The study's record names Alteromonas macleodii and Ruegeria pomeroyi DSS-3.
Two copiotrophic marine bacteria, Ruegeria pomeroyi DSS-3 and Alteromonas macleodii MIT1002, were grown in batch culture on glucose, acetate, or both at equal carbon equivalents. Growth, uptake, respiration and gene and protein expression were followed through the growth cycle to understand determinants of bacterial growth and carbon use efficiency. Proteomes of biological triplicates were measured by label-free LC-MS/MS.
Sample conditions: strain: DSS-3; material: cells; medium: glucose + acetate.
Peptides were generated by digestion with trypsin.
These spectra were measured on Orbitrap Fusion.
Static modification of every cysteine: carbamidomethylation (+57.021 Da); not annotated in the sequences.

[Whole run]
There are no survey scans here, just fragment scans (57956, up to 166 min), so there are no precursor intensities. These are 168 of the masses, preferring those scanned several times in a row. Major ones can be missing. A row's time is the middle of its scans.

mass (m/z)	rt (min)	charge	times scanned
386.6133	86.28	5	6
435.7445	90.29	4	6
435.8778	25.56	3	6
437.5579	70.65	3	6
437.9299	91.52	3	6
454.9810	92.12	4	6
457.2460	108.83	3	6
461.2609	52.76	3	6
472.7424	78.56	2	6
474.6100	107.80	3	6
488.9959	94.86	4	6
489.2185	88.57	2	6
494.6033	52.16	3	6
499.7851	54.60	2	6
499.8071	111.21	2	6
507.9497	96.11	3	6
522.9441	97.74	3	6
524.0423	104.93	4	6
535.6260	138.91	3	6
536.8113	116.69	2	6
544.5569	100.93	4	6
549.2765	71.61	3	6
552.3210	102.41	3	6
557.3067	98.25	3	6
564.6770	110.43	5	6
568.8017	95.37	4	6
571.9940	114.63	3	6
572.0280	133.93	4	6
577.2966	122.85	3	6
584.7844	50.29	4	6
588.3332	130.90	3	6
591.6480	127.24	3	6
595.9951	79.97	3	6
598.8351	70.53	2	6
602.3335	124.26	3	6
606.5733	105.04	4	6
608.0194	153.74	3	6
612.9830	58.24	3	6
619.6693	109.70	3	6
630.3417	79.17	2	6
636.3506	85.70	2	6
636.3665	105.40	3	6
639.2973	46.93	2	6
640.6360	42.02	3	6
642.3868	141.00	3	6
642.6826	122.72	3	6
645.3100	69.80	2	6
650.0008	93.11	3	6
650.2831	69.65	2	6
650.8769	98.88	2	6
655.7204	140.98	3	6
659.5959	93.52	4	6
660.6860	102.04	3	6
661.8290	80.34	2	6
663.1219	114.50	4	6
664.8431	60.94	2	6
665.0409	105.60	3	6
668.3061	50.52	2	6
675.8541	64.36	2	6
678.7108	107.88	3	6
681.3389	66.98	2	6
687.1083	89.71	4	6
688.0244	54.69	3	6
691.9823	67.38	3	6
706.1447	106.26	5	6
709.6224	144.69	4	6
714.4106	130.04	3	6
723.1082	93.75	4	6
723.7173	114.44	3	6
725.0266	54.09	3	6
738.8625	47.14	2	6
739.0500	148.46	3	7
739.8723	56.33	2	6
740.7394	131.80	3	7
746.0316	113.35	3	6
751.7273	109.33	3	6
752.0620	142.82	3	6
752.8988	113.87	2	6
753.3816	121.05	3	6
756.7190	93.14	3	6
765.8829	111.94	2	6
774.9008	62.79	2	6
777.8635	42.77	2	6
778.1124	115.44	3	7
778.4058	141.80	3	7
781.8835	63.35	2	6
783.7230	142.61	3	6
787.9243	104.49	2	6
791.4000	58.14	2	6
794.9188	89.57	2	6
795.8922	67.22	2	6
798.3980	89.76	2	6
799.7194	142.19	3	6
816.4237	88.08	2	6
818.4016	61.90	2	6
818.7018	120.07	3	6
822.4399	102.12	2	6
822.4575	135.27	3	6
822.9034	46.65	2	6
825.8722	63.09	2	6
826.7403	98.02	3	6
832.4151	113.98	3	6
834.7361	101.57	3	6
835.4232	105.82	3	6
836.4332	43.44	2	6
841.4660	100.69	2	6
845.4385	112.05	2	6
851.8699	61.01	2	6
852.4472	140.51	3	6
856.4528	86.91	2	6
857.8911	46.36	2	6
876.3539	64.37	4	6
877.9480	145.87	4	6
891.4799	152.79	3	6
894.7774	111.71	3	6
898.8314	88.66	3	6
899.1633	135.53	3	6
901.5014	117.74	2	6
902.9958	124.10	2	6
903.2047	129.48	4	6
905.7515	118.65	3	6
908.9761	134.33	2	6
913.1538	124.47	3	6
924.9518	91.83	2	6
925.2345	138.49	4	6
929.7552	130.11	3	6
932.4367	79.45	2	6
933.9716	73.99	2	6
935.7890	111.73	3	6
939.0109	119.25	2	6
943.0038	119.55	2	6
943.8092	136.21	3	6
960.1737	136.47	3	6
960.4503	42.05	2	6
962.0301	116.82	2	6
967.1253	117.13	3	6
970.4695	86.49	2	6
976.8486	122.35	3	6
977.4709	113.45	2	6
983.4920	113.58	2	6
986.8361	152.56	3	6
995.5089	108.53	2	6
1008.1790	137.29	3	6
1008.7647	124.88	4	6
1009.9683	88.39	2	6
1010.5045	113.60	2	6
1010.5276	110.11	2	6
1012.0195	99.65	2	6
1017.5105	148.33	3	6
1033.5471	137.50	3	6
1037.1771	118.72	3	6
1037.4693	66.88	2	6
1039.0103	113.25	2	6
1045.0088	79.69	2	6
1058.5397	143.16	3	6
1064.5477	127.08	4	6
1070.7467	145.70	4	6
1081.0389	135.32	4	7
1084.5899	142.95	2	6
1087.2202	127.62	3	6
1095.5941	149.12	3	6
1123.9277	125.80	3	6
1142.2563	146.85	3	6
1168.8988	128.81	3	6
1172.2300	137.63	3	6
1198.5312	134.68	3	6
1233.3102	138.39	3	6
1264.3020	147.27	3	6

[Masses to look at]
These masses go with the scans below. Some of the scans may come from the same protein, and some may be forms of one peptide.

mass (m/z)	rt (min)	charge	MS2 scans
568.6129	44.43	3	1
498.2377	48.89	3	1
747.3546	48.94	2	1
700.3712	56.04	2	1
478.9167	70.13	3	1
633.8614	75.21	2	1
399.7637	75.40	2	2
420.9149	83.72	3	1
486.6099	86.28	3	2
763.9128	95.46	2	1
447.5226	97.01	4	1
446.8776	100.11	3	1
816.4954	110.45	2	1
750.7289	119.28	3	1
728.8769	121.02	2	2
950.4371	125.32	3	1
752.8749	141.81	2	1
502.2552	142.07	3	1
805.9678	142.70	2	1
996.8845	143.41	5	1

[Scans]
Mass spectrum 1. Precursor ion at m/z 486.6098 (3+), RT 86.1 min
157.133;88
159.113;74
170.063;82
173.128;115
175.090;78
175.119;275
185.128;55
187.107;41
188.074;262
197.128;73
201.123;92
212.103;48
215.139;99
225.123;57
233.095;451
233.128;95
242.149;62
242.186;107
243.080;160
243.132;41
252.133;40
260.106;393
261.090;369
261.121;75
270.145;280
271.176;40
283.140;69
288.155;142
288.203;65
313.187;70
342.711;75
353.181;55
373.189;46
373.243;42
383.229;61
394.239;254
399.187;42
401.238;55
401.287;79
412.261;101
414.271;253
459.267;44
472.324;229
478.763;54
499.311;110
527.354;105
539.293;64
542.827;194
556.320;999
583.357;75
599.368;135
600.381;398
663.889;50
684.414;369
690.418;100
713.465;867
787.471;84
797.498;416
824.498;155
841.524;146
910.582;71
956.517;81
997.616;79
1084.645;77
Sequence: MELSSILKPNAVR
Confidence: confident, 99%
Ion assignments: 175.119 [y1], 459.267 [y4], 556.320 [y5], 684.414 [y6], 342.711 [y6++], 797.498 [y7], 910.582 [y8], 997.616 [y9], 499.311 [y9++], 1084.645 [y10], 542.827 [y10++], 599.368 [y11++], 663.889 [y12++], 261.090 [b2], 539.293 [y5-NH3], 243.080 [b2-H2O], 233.095 [a2], 270.145 [internal-LSS-H2O], 283.140 [internal-PNA], 288.155 [internal-LSS], 401.238 [internal-LSSI]

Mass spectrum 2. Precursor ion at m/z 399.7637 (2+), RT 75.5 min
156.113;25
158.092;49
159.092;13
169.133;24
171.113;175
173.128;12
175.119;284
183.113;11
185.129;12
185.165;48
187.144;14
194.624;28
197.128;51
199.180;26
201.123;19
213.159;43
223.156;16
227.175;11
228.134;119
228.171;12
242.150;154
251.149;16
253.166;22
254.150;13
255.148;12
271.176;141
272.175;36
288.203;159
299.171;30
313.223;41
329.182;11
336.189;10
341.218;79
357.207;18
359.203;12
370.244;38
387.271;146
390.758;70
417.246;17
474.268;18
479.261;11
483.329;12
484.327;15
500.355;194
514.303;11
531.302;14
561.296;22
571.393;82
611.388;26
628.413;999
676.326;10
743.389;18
Sequence: GIGALVIR
Confidence: leaning, 65%
Next best: GIGALVLR - doubtful, 35%
Mass alone cannot separate the I and L versions.
Ion assignments under the best match: 175.119 [y1], 288.203 [y2], 387.271 [y3], 500.355 [y4], 571.393 [y5], 628.413 [y6], 171.113 [b2], 228.134 [b3], 299.171 [b4], 158.092 [y1-NH3], 271.176 [y2-NH3], 370.244 [y3-NH3], 483.329 [y4-NH3], 611.388 [y6-NH3], 390.758 [prec-H2O++], 185.129 [internal-AL], 185.165 [internal-LV-CO], 213.159 [internal-LV], 242.150 [internal-IGA], 341.218 [internal-GALV]

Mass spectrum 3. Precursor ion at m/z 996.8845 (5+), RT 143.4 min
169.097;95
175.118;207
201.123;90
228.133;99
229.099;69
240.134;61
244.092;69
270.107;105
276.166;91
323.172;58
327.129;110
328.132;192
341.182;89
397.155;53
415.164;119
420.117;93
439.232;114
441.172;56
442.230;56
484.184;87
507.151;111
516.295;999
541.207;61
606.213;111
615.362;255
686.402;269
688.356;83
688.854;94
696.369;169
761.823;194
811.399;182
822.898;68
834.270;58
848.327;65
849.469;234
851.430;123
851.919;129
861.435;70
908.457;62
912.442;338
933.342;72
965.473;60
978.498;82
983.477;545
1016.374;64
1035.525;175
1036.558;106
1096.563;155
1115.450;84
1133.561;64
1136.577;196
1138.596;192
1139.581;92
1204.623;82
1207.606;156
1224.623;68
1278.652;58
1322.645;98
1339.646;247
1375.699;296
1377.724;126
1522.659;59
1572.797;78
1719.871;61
Sequence: unassigned

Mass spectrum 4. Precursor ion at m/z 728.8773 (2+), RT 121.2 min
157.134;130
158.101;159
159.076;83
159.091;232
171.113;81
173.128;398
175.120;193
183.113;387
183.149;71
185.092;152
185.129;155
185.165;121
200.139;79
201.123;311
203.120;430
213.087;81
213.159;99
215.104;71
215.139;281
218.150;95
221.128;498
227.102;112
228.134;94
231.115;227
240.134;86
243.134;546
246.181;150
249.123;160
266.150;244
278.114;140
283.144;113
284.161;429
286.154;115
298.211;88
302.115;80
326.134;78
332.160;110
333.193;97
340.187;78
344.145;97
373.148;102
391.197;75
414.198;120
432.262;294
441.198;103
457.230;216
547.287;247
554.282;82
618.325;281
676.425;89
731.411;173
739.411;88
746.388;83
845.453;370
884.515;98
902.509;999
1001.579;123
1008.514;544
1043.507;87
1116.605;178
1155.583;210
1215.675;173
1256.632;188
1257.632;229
Sequence: VTTFYNLADWVK
Confidence: confident, 99%
Ion assignments: 246.181 [y2], 432.262 [y3], 547.287 [y4], 618.325 [y5], 731.411 [y6], 845.453 [y7], 1008.514 [y8], 1155.583 [y9], 1256.632 [y10], 201.123 [b2], 183.113 [b2-H2O], 284.161 [b3-H2O], 173.128 [a2], 373.148 [internal-ADW], 391.197 [internal-YNL], 414.198 [internal-NLAD], 159.091 [imm. W], 1257.632 [y10 13C]

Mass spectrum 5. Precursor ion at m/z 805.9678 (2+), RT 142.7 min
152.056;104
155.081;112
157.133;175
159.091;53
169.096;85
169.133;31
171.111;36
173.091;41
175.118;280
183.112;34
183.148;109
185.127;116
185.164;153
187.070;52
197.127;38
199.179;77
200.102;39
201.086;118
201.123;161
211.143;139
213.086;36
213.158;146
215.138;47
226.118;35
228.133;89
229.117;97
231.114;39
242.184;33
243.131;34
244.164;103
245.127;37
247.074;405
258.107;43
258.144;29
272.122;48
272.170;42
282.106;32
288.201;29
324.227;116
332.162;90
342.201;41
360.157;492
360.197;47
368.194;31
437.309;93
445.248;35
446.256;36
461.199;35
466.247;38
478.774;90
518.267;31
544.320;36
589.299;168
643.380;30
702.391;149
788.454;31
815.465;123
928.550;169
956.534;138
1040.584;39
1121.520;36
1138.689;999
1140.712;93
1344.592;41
Sequence: MDIIPILLLAAGQSR
Confidence: confident, 99%
Ion assignments: 175.118 [y1], 518.267 [y5], 589.299 [y6], 702.391 [y7], 815.465 [y8], 928.550 [y9], 1138.689 [y11], 247.074 [b2], 360.157 [b3], 245.127 [y2-NH3], 332.162 [a3], 157.133 [internal-LA-CO], 183.148 [internal-IP-CO], 185.127 [internal-LA], 200.102 [internal-AAG], 201.123 [internal-DI-CO], 211.143 [internal-IP], 229.117 [internal-DI], 324.227 [internal-IIP], 342.201 [internal-DII], 437.309 [internal-IIPI]

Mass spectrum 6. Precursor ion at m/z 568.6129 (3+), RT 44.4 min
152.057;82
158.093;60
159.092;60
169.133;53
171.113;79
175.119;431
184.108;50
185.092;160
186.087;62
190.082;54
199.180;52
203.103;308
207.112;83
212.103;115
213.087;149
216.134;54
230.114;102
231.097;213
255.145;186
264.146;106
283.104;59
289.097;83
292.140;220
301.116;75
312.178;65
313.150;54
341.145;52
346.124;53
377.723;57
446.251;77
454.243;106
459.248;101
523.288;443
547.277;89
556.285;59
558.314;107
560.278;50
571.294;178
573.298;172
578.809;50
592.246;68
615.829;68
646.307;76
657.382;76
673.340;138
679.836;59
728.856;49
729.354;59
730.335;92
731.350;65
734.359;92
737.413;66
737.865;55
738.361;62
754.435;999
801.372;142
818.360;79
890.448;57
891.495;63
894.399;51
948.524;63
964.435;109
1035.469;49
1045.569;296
Sequence: GATEDGQPGHPVVFHR
Confidence: confident, 99%
Ion assignments: 175.119 [y1], 312.178 [y2], 459.248 [y3], 558.314 [y4], 657.382 [y5], 754.435 [y6], 377.723 [y6++], 891.495 [y7], 446.251 [y7++], 948.524 [y8], 1045.569 [y9], 523.288 [y9++], 615.829 [y11++], 673.340 [y12++], 737.865 [y13++], 230.114 [b3], 158.093 [y1-NH3], 737.413 [y6-NH3], 578.809 [y10-NH3++], 728.856 [y13-H2O++], 729.354 [y13-NH3++], 212.103 [b3-H2O], 341.145 [b4-H2O], 186.087 [internal-GQ], 203.103 [internal-TE-CO], 213.087 [internal-TE-H2O], 231.097 [internal-TE], 292.140 [internal-PGH], 301.116 [internal-DGQ], 346.124 [internal-TED], 738.361 [y13++ 13C]

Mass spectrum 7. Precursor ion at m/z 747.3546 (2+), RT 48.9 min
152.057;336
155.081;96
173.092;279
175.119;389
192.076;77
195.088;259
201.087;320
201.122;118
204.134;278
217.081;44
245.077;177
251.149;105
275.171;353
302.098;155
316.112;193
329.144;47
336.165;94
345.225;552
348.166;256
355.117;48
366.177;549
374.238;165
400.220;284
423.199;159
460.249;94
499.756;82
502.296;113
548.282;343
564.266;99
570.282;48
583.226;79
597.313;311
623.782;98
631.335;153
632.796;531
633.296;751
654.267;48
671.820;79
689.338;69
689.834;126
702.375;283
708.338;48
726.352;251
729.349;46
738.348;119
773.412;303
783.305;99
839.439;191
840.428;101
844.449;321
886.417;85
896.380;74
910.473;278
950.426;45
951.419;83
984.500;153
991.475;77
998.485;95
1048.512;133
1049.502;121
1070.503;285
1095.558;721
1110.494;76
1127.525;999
Sequence: DLHGCALEHDAVR at M+1
Confidence: confident, 99%
Ion assignments: 175.119 [y1], 345.225 [y3], 460.249 [y4], 597.313 [y5], 726.352 [y6], 839.439 [y7], 910.473 [y8], 1070.503 [y9], 1127.525 [y10], 564.266 [y10++], 632.796 [y11++], 689.338 [y12++], 366.177 [b3], 423.199 [b4], 583.226 [b5], 654.267 [b6], 708.338 [y6-H2O], 1110.494 [y10-NH3], 348.166 [b3-H2O], 201.122 [a2], 195.088 [internal-HG], 251.149 [internal-LH], 355.117 [internal-HGC], 633.296 [y11++ 13C], 689.834 [y12++ 13C]

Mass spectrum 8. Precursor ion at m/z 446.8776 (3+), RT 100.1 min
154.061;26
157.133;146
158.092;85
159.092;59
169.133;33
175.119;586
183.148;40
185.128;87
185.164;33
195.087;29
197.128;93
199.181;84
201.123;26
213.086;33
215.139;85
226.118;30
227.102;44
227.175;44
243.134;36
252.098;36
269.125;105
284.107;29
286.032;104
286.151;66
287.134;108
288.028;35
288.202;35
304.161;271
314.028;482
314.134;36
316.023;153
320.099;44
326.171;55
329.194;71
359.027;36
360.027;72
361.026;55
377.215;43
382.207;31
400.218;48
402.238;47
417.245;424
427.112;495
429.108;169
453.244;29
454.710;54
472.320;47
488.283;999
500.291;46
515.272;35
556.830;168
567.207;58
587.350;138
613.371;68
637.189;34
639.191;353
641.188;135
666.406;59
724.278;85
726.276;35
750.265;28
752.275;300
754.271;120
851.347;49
Sequence: no peptide assigned

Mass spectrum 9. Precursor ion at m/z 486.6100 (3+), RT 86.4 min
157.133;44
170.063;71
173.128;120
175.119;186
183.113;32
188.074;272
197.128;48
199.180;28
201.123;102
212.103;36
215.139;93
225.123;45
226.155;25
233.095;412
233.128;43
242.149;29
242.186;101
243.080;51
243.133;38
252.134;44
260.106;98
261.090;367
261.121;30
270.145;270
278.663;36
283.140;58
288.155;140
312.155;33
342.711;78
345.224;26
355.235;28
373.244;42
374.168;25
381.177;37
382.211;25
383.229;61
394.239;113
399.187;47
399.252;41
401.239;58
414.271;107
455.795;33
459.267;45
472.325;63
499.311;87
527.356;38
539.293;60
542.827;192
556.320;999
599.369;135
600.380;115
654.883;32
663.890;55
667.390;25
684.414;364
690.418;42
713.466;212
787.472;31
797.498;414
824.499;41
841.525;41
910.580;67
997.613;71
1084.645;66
Same precursor as scan 1 and at about the same time. Recurring here: that scan's y7, y8, y9, y9++, y10, y10++, y11++ and y12++.
Sequence: MELSSILKPNAVR
Confidence: confident, 99%
Ion assignments: 175.119 [y1], 345.224 [y3], 459.267 [y4], 556.320 [y5], 278.663 [y5++], 684.414 [y6], 342.711 [y6++], 797.498 [y7], 399.252 [y7++], 910.580 [y8], 455.795 [y8++], 997.613 [y9], 499.311 [y9++], 1084.645 [y10], 542.827 [y10++], 599.369 [y11++], 663.890 [y12++], 261.090 [b2], 539.293 [y5-NH3], 667.390 [y6-NH3], 654.883 [y12-H2O++], 243.080 [b2-H2O], 233.095 [a2], 173.128 [internal-LS-CO], 183.113 [internal-LS-H2O], 201.123 [internal-LS], 212.103 [internal-PN], 215.139 [internal-EL-CO], 225.123 [internal-EL-H2O], 226.155 [internal-KP], 242.186 [internal-LK], 243.133 [internal-EL], 270.145 [internal-LSS-H2O], 283.140 [internal-PNA], 288.155 [internal-LSS], 382.211 [internal-PNAV], 401.239 [internal-LSSI]

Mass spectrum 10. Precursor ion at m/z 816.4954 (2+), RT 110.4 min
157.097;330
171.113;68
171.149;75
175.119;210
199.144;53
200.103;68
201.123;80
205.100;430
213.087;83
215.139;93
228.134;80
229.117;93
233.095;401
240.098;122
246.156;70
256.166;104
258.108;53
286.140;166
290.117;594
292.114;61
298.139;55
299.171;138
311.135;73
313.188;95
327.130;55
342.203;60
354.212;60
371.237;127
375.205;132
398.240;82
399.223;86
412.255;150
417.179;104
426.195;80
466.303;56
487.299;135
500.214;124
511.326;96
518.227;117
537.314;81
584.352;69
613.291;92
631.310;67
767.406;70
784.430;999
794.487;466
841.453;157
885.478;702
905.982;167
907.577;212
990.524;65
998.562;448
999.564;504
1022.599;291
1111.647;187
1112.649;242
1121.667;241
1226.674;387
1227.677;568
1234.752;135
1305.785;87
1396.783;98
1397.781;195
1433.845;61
Sequence: VVGAALVDLPGAVVPVR
Confidence: confident, 99%
Ion assignments: 175.119 [y1], 371.237 [y3], 794.487 [y8], 907.577 [y9], 1022.599 [y10], 1121.667 [y11], 1234.752 [y12], 1305.785 [y13], 1433.845 [y15], 199.144 [b2], 256.166 [b3], 398.240 [b5], 511.326 [b6], 354.212 [y3-NH3], 171.149 [a2]

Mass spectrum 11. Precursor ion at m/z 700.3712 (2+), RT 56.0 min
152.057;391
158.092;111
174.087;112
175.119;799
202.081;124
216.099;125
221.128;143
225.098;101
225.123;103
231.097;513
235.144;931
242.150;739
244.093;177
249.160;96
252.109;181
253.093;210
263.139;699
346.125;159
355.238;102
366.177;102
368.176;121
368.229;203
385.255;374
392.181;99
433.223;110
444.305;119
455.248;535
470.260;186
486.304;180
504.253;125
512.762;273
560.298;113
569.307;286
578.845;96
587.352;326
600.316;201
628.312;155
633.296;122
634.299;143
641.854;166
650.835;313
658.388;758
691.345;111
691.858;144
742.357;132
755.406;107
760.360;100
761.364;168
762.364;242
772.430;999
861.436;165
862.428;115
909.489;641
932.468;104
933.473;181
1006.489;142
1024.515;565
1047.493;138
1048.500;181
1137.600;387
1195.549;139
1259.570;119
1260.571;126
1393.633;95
Sequence: VYLDHNATTPLR
Confidence: confident, 99%
Ion assignments: 175.119 [y1], 385.255 [y3], 486.304 [y4], 587.352 [y5], 658.388 [y6], 772.430 [y7], 909.489 [y8], 455.248 [y8++], 1024.515 [y9], 512.762 [y9++], 1137.600 [y10], 569.307 [y10++], 650.835 [y11++], 263.139 [b2], 628.312 [b5], 742.357 [b6], 158.092 [y1-NH3], 368.229 [y3-NH3], 755.406 [y7-NH3], 504.253 [y9-NH3++], 560.298 [y10-H2O++], 235.144 [a2], 600.316 [a5], 691.858 [prec-NH3++], 225.098 [internal-DH-CO], 252.109 [internal-HN], 253.093 [internal-DH], 366.177 [internal-LDH], 392.181 [internal-YLD]

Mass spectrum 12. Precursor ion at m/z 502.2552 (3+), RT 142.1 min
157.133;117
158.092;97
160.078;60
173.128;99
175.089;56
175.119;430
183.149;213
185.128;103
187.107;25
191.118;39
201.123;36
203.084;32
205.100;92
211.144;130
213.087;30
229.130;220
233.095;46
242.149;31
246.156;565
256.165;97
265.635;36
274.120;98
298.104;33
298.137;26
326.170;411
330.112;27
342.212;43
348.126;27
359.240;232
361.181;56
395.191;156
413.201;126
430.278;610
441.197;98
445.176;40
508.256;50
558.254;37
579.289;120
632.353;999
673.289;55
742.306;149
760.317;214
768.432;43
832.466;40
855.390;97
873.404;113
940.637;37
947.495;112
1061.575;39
Sequence: MTDPIDSLMAALAR
Confidence: confident, 99%
Ion assignments: 175.119 [y1], 246.156 [y2], 359.240 [y3], 430.278 [y4], 632.353 [y6], 832.466 [y8], 947.495 [y9], 233.095 [b2], 348.126 [b3], 445.176 [b4], 558.254 [b5], 673.289 [b6], 760.317 [b7], 873.404 [b8], 158.092 [y1-NH3], 229.130 [y2-NH3], 342.212 [y3-NH3], 330.112 [b3-H2O], 742.306 [b7-H2O], 855.390 [b8-H2O], 205.100 [a2], 157.133 [internal-AL-CO], 173.128 [internal-SL-CO], 175.089 [internal-MA-CO], 183.149 [internal-PI-CO], 185.128 [internal-AL], 201.123 [internal-SL], 203.084 [internal-MA], 211.144 [internal-PI], 213.087 [internal-DP], 256.165 [internal-AAL], 274.120 [internal-MAA], 326.170 [internal-DPI], 413.201 [internal-PIDS], 441.197 [internal-DPID]

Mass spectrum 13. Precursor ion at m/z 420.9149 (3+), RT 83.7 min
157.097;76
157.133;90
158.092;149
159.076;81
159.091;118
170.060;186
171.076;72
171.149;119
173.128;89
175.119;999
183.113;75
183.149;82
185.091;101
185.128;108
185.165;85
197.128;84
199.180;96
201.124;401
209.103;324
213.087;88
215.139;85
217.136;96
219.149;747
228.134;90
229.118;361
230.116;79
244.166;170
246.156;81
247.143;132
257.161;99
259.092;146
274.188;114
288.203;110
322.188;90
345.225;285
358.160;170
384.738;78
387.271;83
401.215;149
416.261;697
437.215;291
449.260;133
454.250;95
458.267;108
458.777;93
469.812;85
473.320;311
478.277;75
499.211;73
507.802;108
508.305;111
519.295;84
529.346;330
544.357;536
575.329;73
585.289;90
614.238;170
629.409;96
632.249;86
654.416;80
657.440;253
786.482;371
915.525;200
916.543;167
Sequence: FVVEEIAGLKR
Confidence: confident, 99%
Ion assignments: 175.119 [y1], 473.320 [y4], 544.357 [y5], 657.440 [y6], 786.482 [y7], 915.525 [y8], 458.267 [y8++], 507.802 [y9++], 247.143 [b2], 158.092 [y1-NH3], 384.738 [y7-H2O++], 449.260 [y8-H2O++], 219.149 [a2], 358.160 [internal-VEE], 508.305 [y9++ 13C]

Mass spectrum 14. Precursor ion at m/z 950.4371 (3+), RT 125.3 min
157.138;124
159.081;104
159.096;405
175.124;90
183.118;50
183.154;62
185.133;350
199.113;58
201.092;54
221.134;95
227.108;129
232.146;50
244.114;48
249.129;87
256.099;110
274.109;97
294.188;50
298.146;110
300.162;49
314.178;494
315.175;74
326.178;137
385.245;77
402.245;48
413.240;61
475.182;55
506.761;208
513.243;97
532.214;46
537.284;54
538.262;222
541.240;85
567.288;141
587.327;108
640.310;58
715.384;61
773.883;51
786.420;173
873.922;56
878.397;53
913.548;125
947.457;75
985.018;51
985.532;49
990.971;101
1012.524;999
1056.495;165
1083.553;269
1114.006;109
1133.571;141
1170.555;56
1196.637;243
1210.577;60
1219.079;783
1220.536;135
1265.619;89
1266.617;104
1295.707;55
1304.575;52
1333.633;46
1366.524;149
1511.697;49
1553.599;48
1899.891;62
Sequence: no confident match

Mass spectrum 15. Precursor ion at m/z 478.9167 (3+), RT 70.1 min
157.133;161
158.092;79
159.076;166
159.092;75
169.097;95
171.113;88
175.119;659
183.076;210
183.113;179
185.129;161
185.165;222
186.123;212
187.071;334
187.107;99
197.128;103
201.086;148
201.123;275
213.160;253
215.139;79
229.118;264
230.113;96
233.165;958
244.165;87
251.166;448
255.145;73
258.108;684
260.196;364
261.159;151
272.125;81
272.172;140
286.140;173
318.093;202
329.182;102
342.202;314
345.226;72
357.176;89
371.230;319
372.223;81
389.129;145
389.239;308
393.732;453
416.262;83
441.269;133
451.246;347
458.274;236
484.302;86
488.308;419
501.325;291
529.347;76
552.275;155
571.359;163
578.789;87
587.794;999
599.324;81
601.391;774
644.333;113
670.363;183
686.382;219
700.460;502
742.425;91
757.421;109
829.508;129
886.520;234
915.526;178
Sequence: FIASDDVADIGRR
Confidence: confident, 99%
Ion assignments: 175.119 [y1], 501.325 [y4], 251.166 [y4++], 393.732 [y7++], 451.246 [y8++], 552.275 [y10++], 587.794 [y11++], 644.333 [y12++], 261.159 [b2], 158.092 [y1-NH3], 484.302 [y4-NH3], 599.324 [y5-NH3], 670.363 [y6-NH3], 578.789 [y11-H2O++], 233.165 [a2], 286.140 [internal-DVA], 318.093 [internal-SDD], 357.176 [internal-ADIG], 389.129 [internal-ASDD]

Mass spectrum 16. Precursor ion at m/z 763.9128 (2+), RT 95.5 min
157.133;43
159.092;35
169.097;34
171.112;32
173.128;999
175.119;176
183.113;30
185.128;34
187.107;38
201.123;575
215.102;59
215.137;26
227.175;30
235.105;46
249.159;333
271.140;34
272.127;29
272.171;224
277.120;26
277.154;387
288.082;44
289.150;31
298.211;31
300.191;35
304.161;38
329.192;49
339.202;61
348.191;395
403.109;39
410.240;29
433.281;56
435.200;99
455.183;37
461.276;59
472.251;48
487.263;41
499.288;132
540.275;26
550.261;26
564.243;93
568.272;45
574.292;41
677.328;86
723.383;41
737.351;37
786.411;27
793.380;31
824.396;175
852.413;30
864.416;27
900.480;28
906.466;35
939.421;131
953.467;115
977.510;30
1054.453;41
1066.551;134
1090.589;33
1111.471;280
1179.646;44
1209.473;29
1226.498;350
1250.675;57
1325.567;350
Sequence: LYAILTESHPLQAA
Confidence: confident, 99%
Ion assignments: 289.150 [y3], 499.288 [y5], 723.383 [y7], 852.413 [y8], 953.467 [y9], 1066.551 [y10], 1179.646 [y11], 1250.675 [y12], 277.154 [b2], 348.191 [b3], 461.276 [b4], 271.140 [y3-H2O], 272.127 [y3-NH3], 249.159 [a2], 433.281 [a4], 298.211 [internal-AIL], 339.202 [internal-PLQ], 410.240 [internal-PLQA]
Likely also present: TVVDGDDFLEMER, charge 2, m/z 763.34; its peaks: 175.119 [y1], 201.123 [b2], 300.191 [b3], 304.161 [y2], 435.200 [y3], 564.243 [y4], 677.328 [y5], 824.396 [y6], 939.421 [y7], 1054.453 [y8], 1111.471 [y9], 1226.498 [y10], 1325.567 [y11]

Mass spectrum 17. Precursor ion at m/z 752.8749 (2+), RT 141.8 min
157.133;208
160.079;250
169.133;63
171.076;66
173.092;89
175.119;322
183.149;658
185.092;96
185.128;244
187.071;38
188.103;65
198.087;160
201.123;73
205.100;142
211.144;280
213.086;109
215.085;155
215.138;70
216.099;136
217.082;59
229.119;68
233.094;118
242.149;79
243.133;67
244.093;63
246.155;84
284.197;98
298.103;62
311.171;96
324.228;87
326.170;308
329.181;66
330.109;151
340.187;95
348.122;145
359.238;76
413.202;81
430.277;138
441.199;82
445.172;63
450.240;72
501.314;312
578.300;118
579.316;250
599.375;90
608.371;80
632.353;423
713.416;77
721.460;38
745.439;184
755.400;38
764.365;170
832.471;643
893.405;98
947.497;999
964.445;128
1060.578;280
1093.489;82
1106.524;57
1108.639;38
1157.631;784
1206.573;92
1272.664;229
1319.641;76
The same neutral mass as scan 12, at another charge and at about the same time. Recurring here: that scan's b4, y1, y2, y3, y4, y6, y8 and y9.
Sequence: MTDPIDSLMAALAR
Confidence: confident, 99%
Ion assignments: 175.119 [y1], 246.155 [y2], 359.238 [y3], 430.277 [y4], 501.314 [y5], 632.353 [y6], 745.439 [y7], 832.471 [y8], 947.497 [y9], 1060.578 [y10], 1157.631 [y11], 579.316 [y11++], 1272.664 [y12], 233.094 [b2], 348.122 [b3], 445.172 [b4], 215.085 [b2-H2O], 330.109 [b3-H2O], 205.100 [a2], 157.133 [internal-AL-CO], 183.149 [internal-PI-CO], 185.092 [internal-DP-CO], 185.128 [internal-AL], 201.123 [internal-SL], 211.144 [internal-PI], 213.086 [internal-DP], 217.082 [internal-TD], 229.119 [internal-ID], 326.170 [internal-DPI], 413.202 [internal-PIDS], 441.199 [internal-DPID]
Likely also present: NTIPILANVLIEAEGEGAQFR, charge 3, m/z 752.40; its peaks: 216.099 [b2], 329.181 [b3], 578.300 [y5], 764.365 [y7], 893.405 [y8], 964.445 [y9], 1093.489 [y10], 1206.573 [y11]

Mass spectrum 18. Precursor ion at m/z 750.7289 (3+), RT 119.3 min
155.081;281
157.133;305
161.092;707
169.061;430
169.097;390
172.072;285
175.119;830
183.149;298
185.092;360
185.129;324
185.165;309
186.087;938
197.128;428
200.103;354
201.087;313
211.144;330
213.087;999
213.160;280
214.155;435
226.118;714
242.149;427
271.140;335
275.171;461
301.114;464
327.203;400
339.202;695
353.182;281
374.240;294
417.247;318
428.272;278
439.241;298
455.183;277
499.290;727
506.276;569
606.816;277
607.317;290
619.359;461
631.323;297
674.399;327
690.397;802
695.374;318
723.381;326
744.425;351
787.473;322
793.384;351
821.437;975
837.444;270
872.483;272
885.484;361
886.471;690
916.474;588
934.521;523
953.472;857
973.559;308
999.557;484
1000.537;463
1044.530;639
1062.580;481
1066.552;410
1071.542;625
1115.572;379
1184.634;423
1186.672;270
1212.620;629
Compared with scan 16, the neutral mass is about 723.35 Da heavier. Recurring here: that scan's y5, y7, y9 and y10. Moved by the same mass: that scan's b3 to 1071.542 (b10 here), b4 to 1184.634 (b11 here).
Sequence: ANPDPTKLYAILTESHPLQAA
Confidence: fairly confident, 90%
Ion assignments: 161.092 [y2], 499.290 [y5], 723.381 [y7], 953.472 [y9], 1066.552 [y10], 186.087 [b2], 837.444 [b8], 1071.542 [b10], 1184.634 [b11], 271.140 [y3-H2O], 353.182 [y7-H2O++], 169.061 [b2-NH3], 916.474 [b17-NH3++], 327.203 [internal-PTK], 339.202 [internal-PLQ]

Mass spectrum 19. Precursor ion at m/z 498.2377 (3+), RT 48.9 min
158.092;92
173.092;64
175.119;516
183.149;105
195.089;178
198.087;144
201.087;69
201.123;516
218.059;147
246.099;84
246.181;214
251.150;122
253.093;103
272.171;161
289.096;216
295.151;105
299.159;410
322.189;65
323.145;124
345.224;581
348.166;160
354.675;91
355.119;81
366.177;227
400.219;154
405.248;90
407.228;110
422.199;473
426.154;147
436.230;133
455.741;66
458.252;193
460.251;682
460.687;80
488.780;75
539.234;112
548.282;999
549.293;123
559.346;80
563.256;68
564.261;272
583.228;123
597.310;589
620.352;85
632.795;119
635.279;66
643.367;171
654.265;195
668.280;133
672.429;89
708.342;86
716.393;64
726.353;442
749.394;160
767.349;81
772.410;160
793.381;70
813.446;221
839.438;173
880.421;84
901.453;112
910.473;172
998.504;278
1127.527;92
Sequence: DLHGCALEHDAVR
Confidence: confident, 99%
Ion assignments: 175.119 [y1], 345.224 [y3], 460.251 [y4], 597.310 [y5], 299.159 [y5++], 726.353 [y6], 839.438 [y7], 910.473 [y8], 455.741 [y8++], 1127.527 [y10], 564.261 [y10++], 632.795 [y11++], 422.199 [y11+++], 366.177 [b3], 583.228 [b5], 654.265 [b6], 767.349 [b7], 158.092 [y1-NH3], 708.342 [y6-H2O], 354.675 [y6-H2O++], 348.166 [b3-H2O], 201.123 [a2], 195.089 [internal-HG], 218.059 [internal-GC], 251.150 [internal-LH], 253.093 [internal-HD], 289.096 [internal-GCA], 355.119 [internal-HGC], 426.154 [internal-HGCA]

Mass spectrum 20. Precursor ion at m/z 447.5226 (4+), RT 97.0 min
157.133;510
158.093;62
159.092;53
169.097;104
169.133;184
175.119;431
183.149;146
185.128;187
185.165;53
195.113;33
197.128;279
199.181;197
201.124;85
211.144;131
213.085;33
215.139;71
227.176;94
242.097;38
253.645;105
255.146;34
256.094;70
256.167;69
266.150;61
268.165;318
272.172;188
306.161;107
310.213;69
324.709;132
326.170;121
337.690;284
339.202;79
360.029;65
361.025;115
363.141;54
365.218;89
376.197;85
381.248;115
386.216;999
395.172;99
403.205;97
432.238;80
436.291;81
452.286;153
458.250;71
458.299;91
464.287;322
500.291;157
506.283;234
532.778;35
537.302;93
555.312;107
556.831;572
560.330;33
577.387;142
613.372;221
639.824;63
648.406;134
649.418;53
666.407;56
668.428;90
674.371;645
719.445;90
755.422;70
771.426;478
Sequence: AIPVAPVIAALPPAPHPR
Confidence: confident, 99%
Ion assignments: 175.119 [y1], 272.172 [y2], 506.283 [y4], 253.645 [y4++], 674.371 [y6], 337.690 [y6++], 771.426 [y7], 386.216 [y7++], 185.128 [b2], 381.248 [b4], 452.286 [b5], 648.406 [b7], 158.093 [y1-NH3], 255.146 [y2-NH3], 157.133 [a2], 169.097 [internal-AP], 169.133 [internal-PV-CO], 183.149 [internal-IP-CO], 195.113 [internal-PP], 197.128 [internal-PV], 211.144 [internal-IP], 256.167 [internal-IAA], 266.150 [internal-PPA], 268.165 [internal-PVA], 310.213 [internal-IPV], 365.218 [internal-PVAP], 403.205 [internal-PAPH], 464.287 [internal-PVAPV]

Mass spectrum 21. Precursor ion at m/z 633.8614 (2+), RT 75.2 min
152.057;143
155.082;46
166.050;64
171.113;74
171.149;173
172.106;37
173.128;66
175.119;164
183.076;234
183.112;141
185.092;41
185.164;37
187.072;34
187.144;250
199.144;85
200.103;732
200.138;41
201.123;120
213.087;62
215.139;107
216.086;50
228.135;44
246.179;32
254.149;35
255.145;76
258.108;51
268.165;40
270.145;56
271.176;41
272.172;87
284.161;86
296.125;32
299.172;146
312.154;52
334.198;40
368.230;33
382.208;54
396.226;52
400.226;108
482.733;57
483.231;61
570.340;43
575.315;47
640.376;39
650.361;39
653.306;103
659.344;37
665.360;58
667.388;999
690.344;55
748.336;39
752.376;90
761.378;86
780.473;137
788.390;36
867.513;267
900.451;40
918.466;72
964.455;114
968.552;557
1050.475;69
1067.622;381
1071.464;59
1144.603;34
Sequence: AQVTSLPGLGAPR
Confidence: confident, 99%
Ion assignments: 175.119 [y1], 272.172 [y2], 570.340 [y6], 667.388 [y7], 334.198 [y7++], 780.473 [y8], 867.513 [y9], 968.552 [y10], 1067.622 [y11], 200.103 [b2], 299.172 [b3], 255.145 [y2-NH3], 650.361 [y7-NH3], 183.076 [b2-NH3], 382.208 [b4-H2O], 172.106 [a2], 271.176 [a3], 155.082 [internal-PG], 171.113 [internal-GL], 173.128 [internal-VT-CO], 183.112 [internal-VT-H2O], 200.138 [internal-QV-CO], 201.123 [internal-VT], 228.135 [internal-QV], 268.165 [internal-LPG], 396.226 [internal-PGLGA]

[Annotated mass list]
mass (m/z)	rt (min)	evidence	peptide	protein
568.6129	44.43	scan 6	GATEDGQPGHPVVFHR	MobA-like NTP transferase domain-containing protein (Q5LSY7)
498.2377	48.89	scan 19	DLHGCALEHDAVR	Cysteine desulfurase (V5UYX4)
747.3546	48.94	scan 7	DLHGCALEHDAVR at M+1	Cysteine desulfurase (V5UYX4)
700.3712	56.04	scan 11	VYLDHNATTPLR	Cysteine desulfurase (V5UYX4)
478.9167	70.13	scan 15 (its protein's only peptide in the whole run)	FIASDDVADIGRR	Transcriptional regulator, LysR family (Q5LTW3) (rests on one peptide)
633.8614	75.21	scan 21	AQVTSLPGLGAPR	ABC transporter, permease protein (Q5LTB8)
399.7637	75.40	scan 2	GIGALVIR (I or L uncertain)	Cysteine desulfurase (V5UYX4)
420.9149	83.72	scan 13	FVVEEIAGLKR	ABC transporter, permease protein (Q5LTB8)
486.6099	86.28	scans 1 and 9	MELSSILKPNAVR	ptsN
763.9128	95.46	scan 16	LYAILTESHPLQAA	ptsN
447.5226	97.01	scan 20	AIPVAPVIAALPPAPHPR	MobA-like NTP transferase domain-containing protein (Q5LSY7)
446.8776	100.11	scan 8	unknown	-
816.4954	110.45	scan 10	VVGAALVDLPGAVVPVR	ABC transporter, permease protein (Q5LTB8)
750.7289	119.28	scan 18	ANPDPTKLYAILTESHPLQAA	ptsN
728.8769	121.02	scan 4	VTTFYNLADWVK	SnoaL-like domain-containing protein (Q5LLF3)
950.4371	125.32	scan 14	unknown	-
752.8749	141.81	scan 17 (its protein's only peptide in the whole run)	MTDPIDSLMAALAR	Hydrolase, NUDIX family (Q5LWH6) (rests on one peptide)
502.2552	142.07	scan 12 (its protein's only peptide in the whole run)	MTDPIDSLMAALAR	Hydrolase, NUDIX family (Q5LWH6) (rests on one peptide)
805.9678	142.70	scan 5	MDIIPILLLAAGQSR	MobA-like NTP transferase domain-containing protein (Q5LSY7)
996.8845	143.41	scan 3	unknown	-

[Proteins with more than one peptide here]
- Scans 1, 9, 16 and 18: 3 peptides of PTS IIA-like nitrogen-regulatory protein PtsN (ptsN, Q5LWN4). These scans cover residues 1-13 and 134-154 of its 154 residues.
- Scans 2, 7, 11 and 19: 3 peptides of Cysteine desulfurase (SPO2024, V5UYX4). These scans cover residues 3-14, 81-93 and 171-178 of its 346 residues.
- Scans 5, 6 and 20: 3 peptides of MobA-like NTP transferase domain-containing protein (SPO1627, Q5LSY7). These scans cover residues 1-15, 40-57 and 129-144 of its 198 residues.
- Scans 10, 13 and 21: 3 peptides of ABC transporter, permease protein (SPO1496, Q5LTB8). These scans cover residues 87-116 and 255-265 of its 787 residues.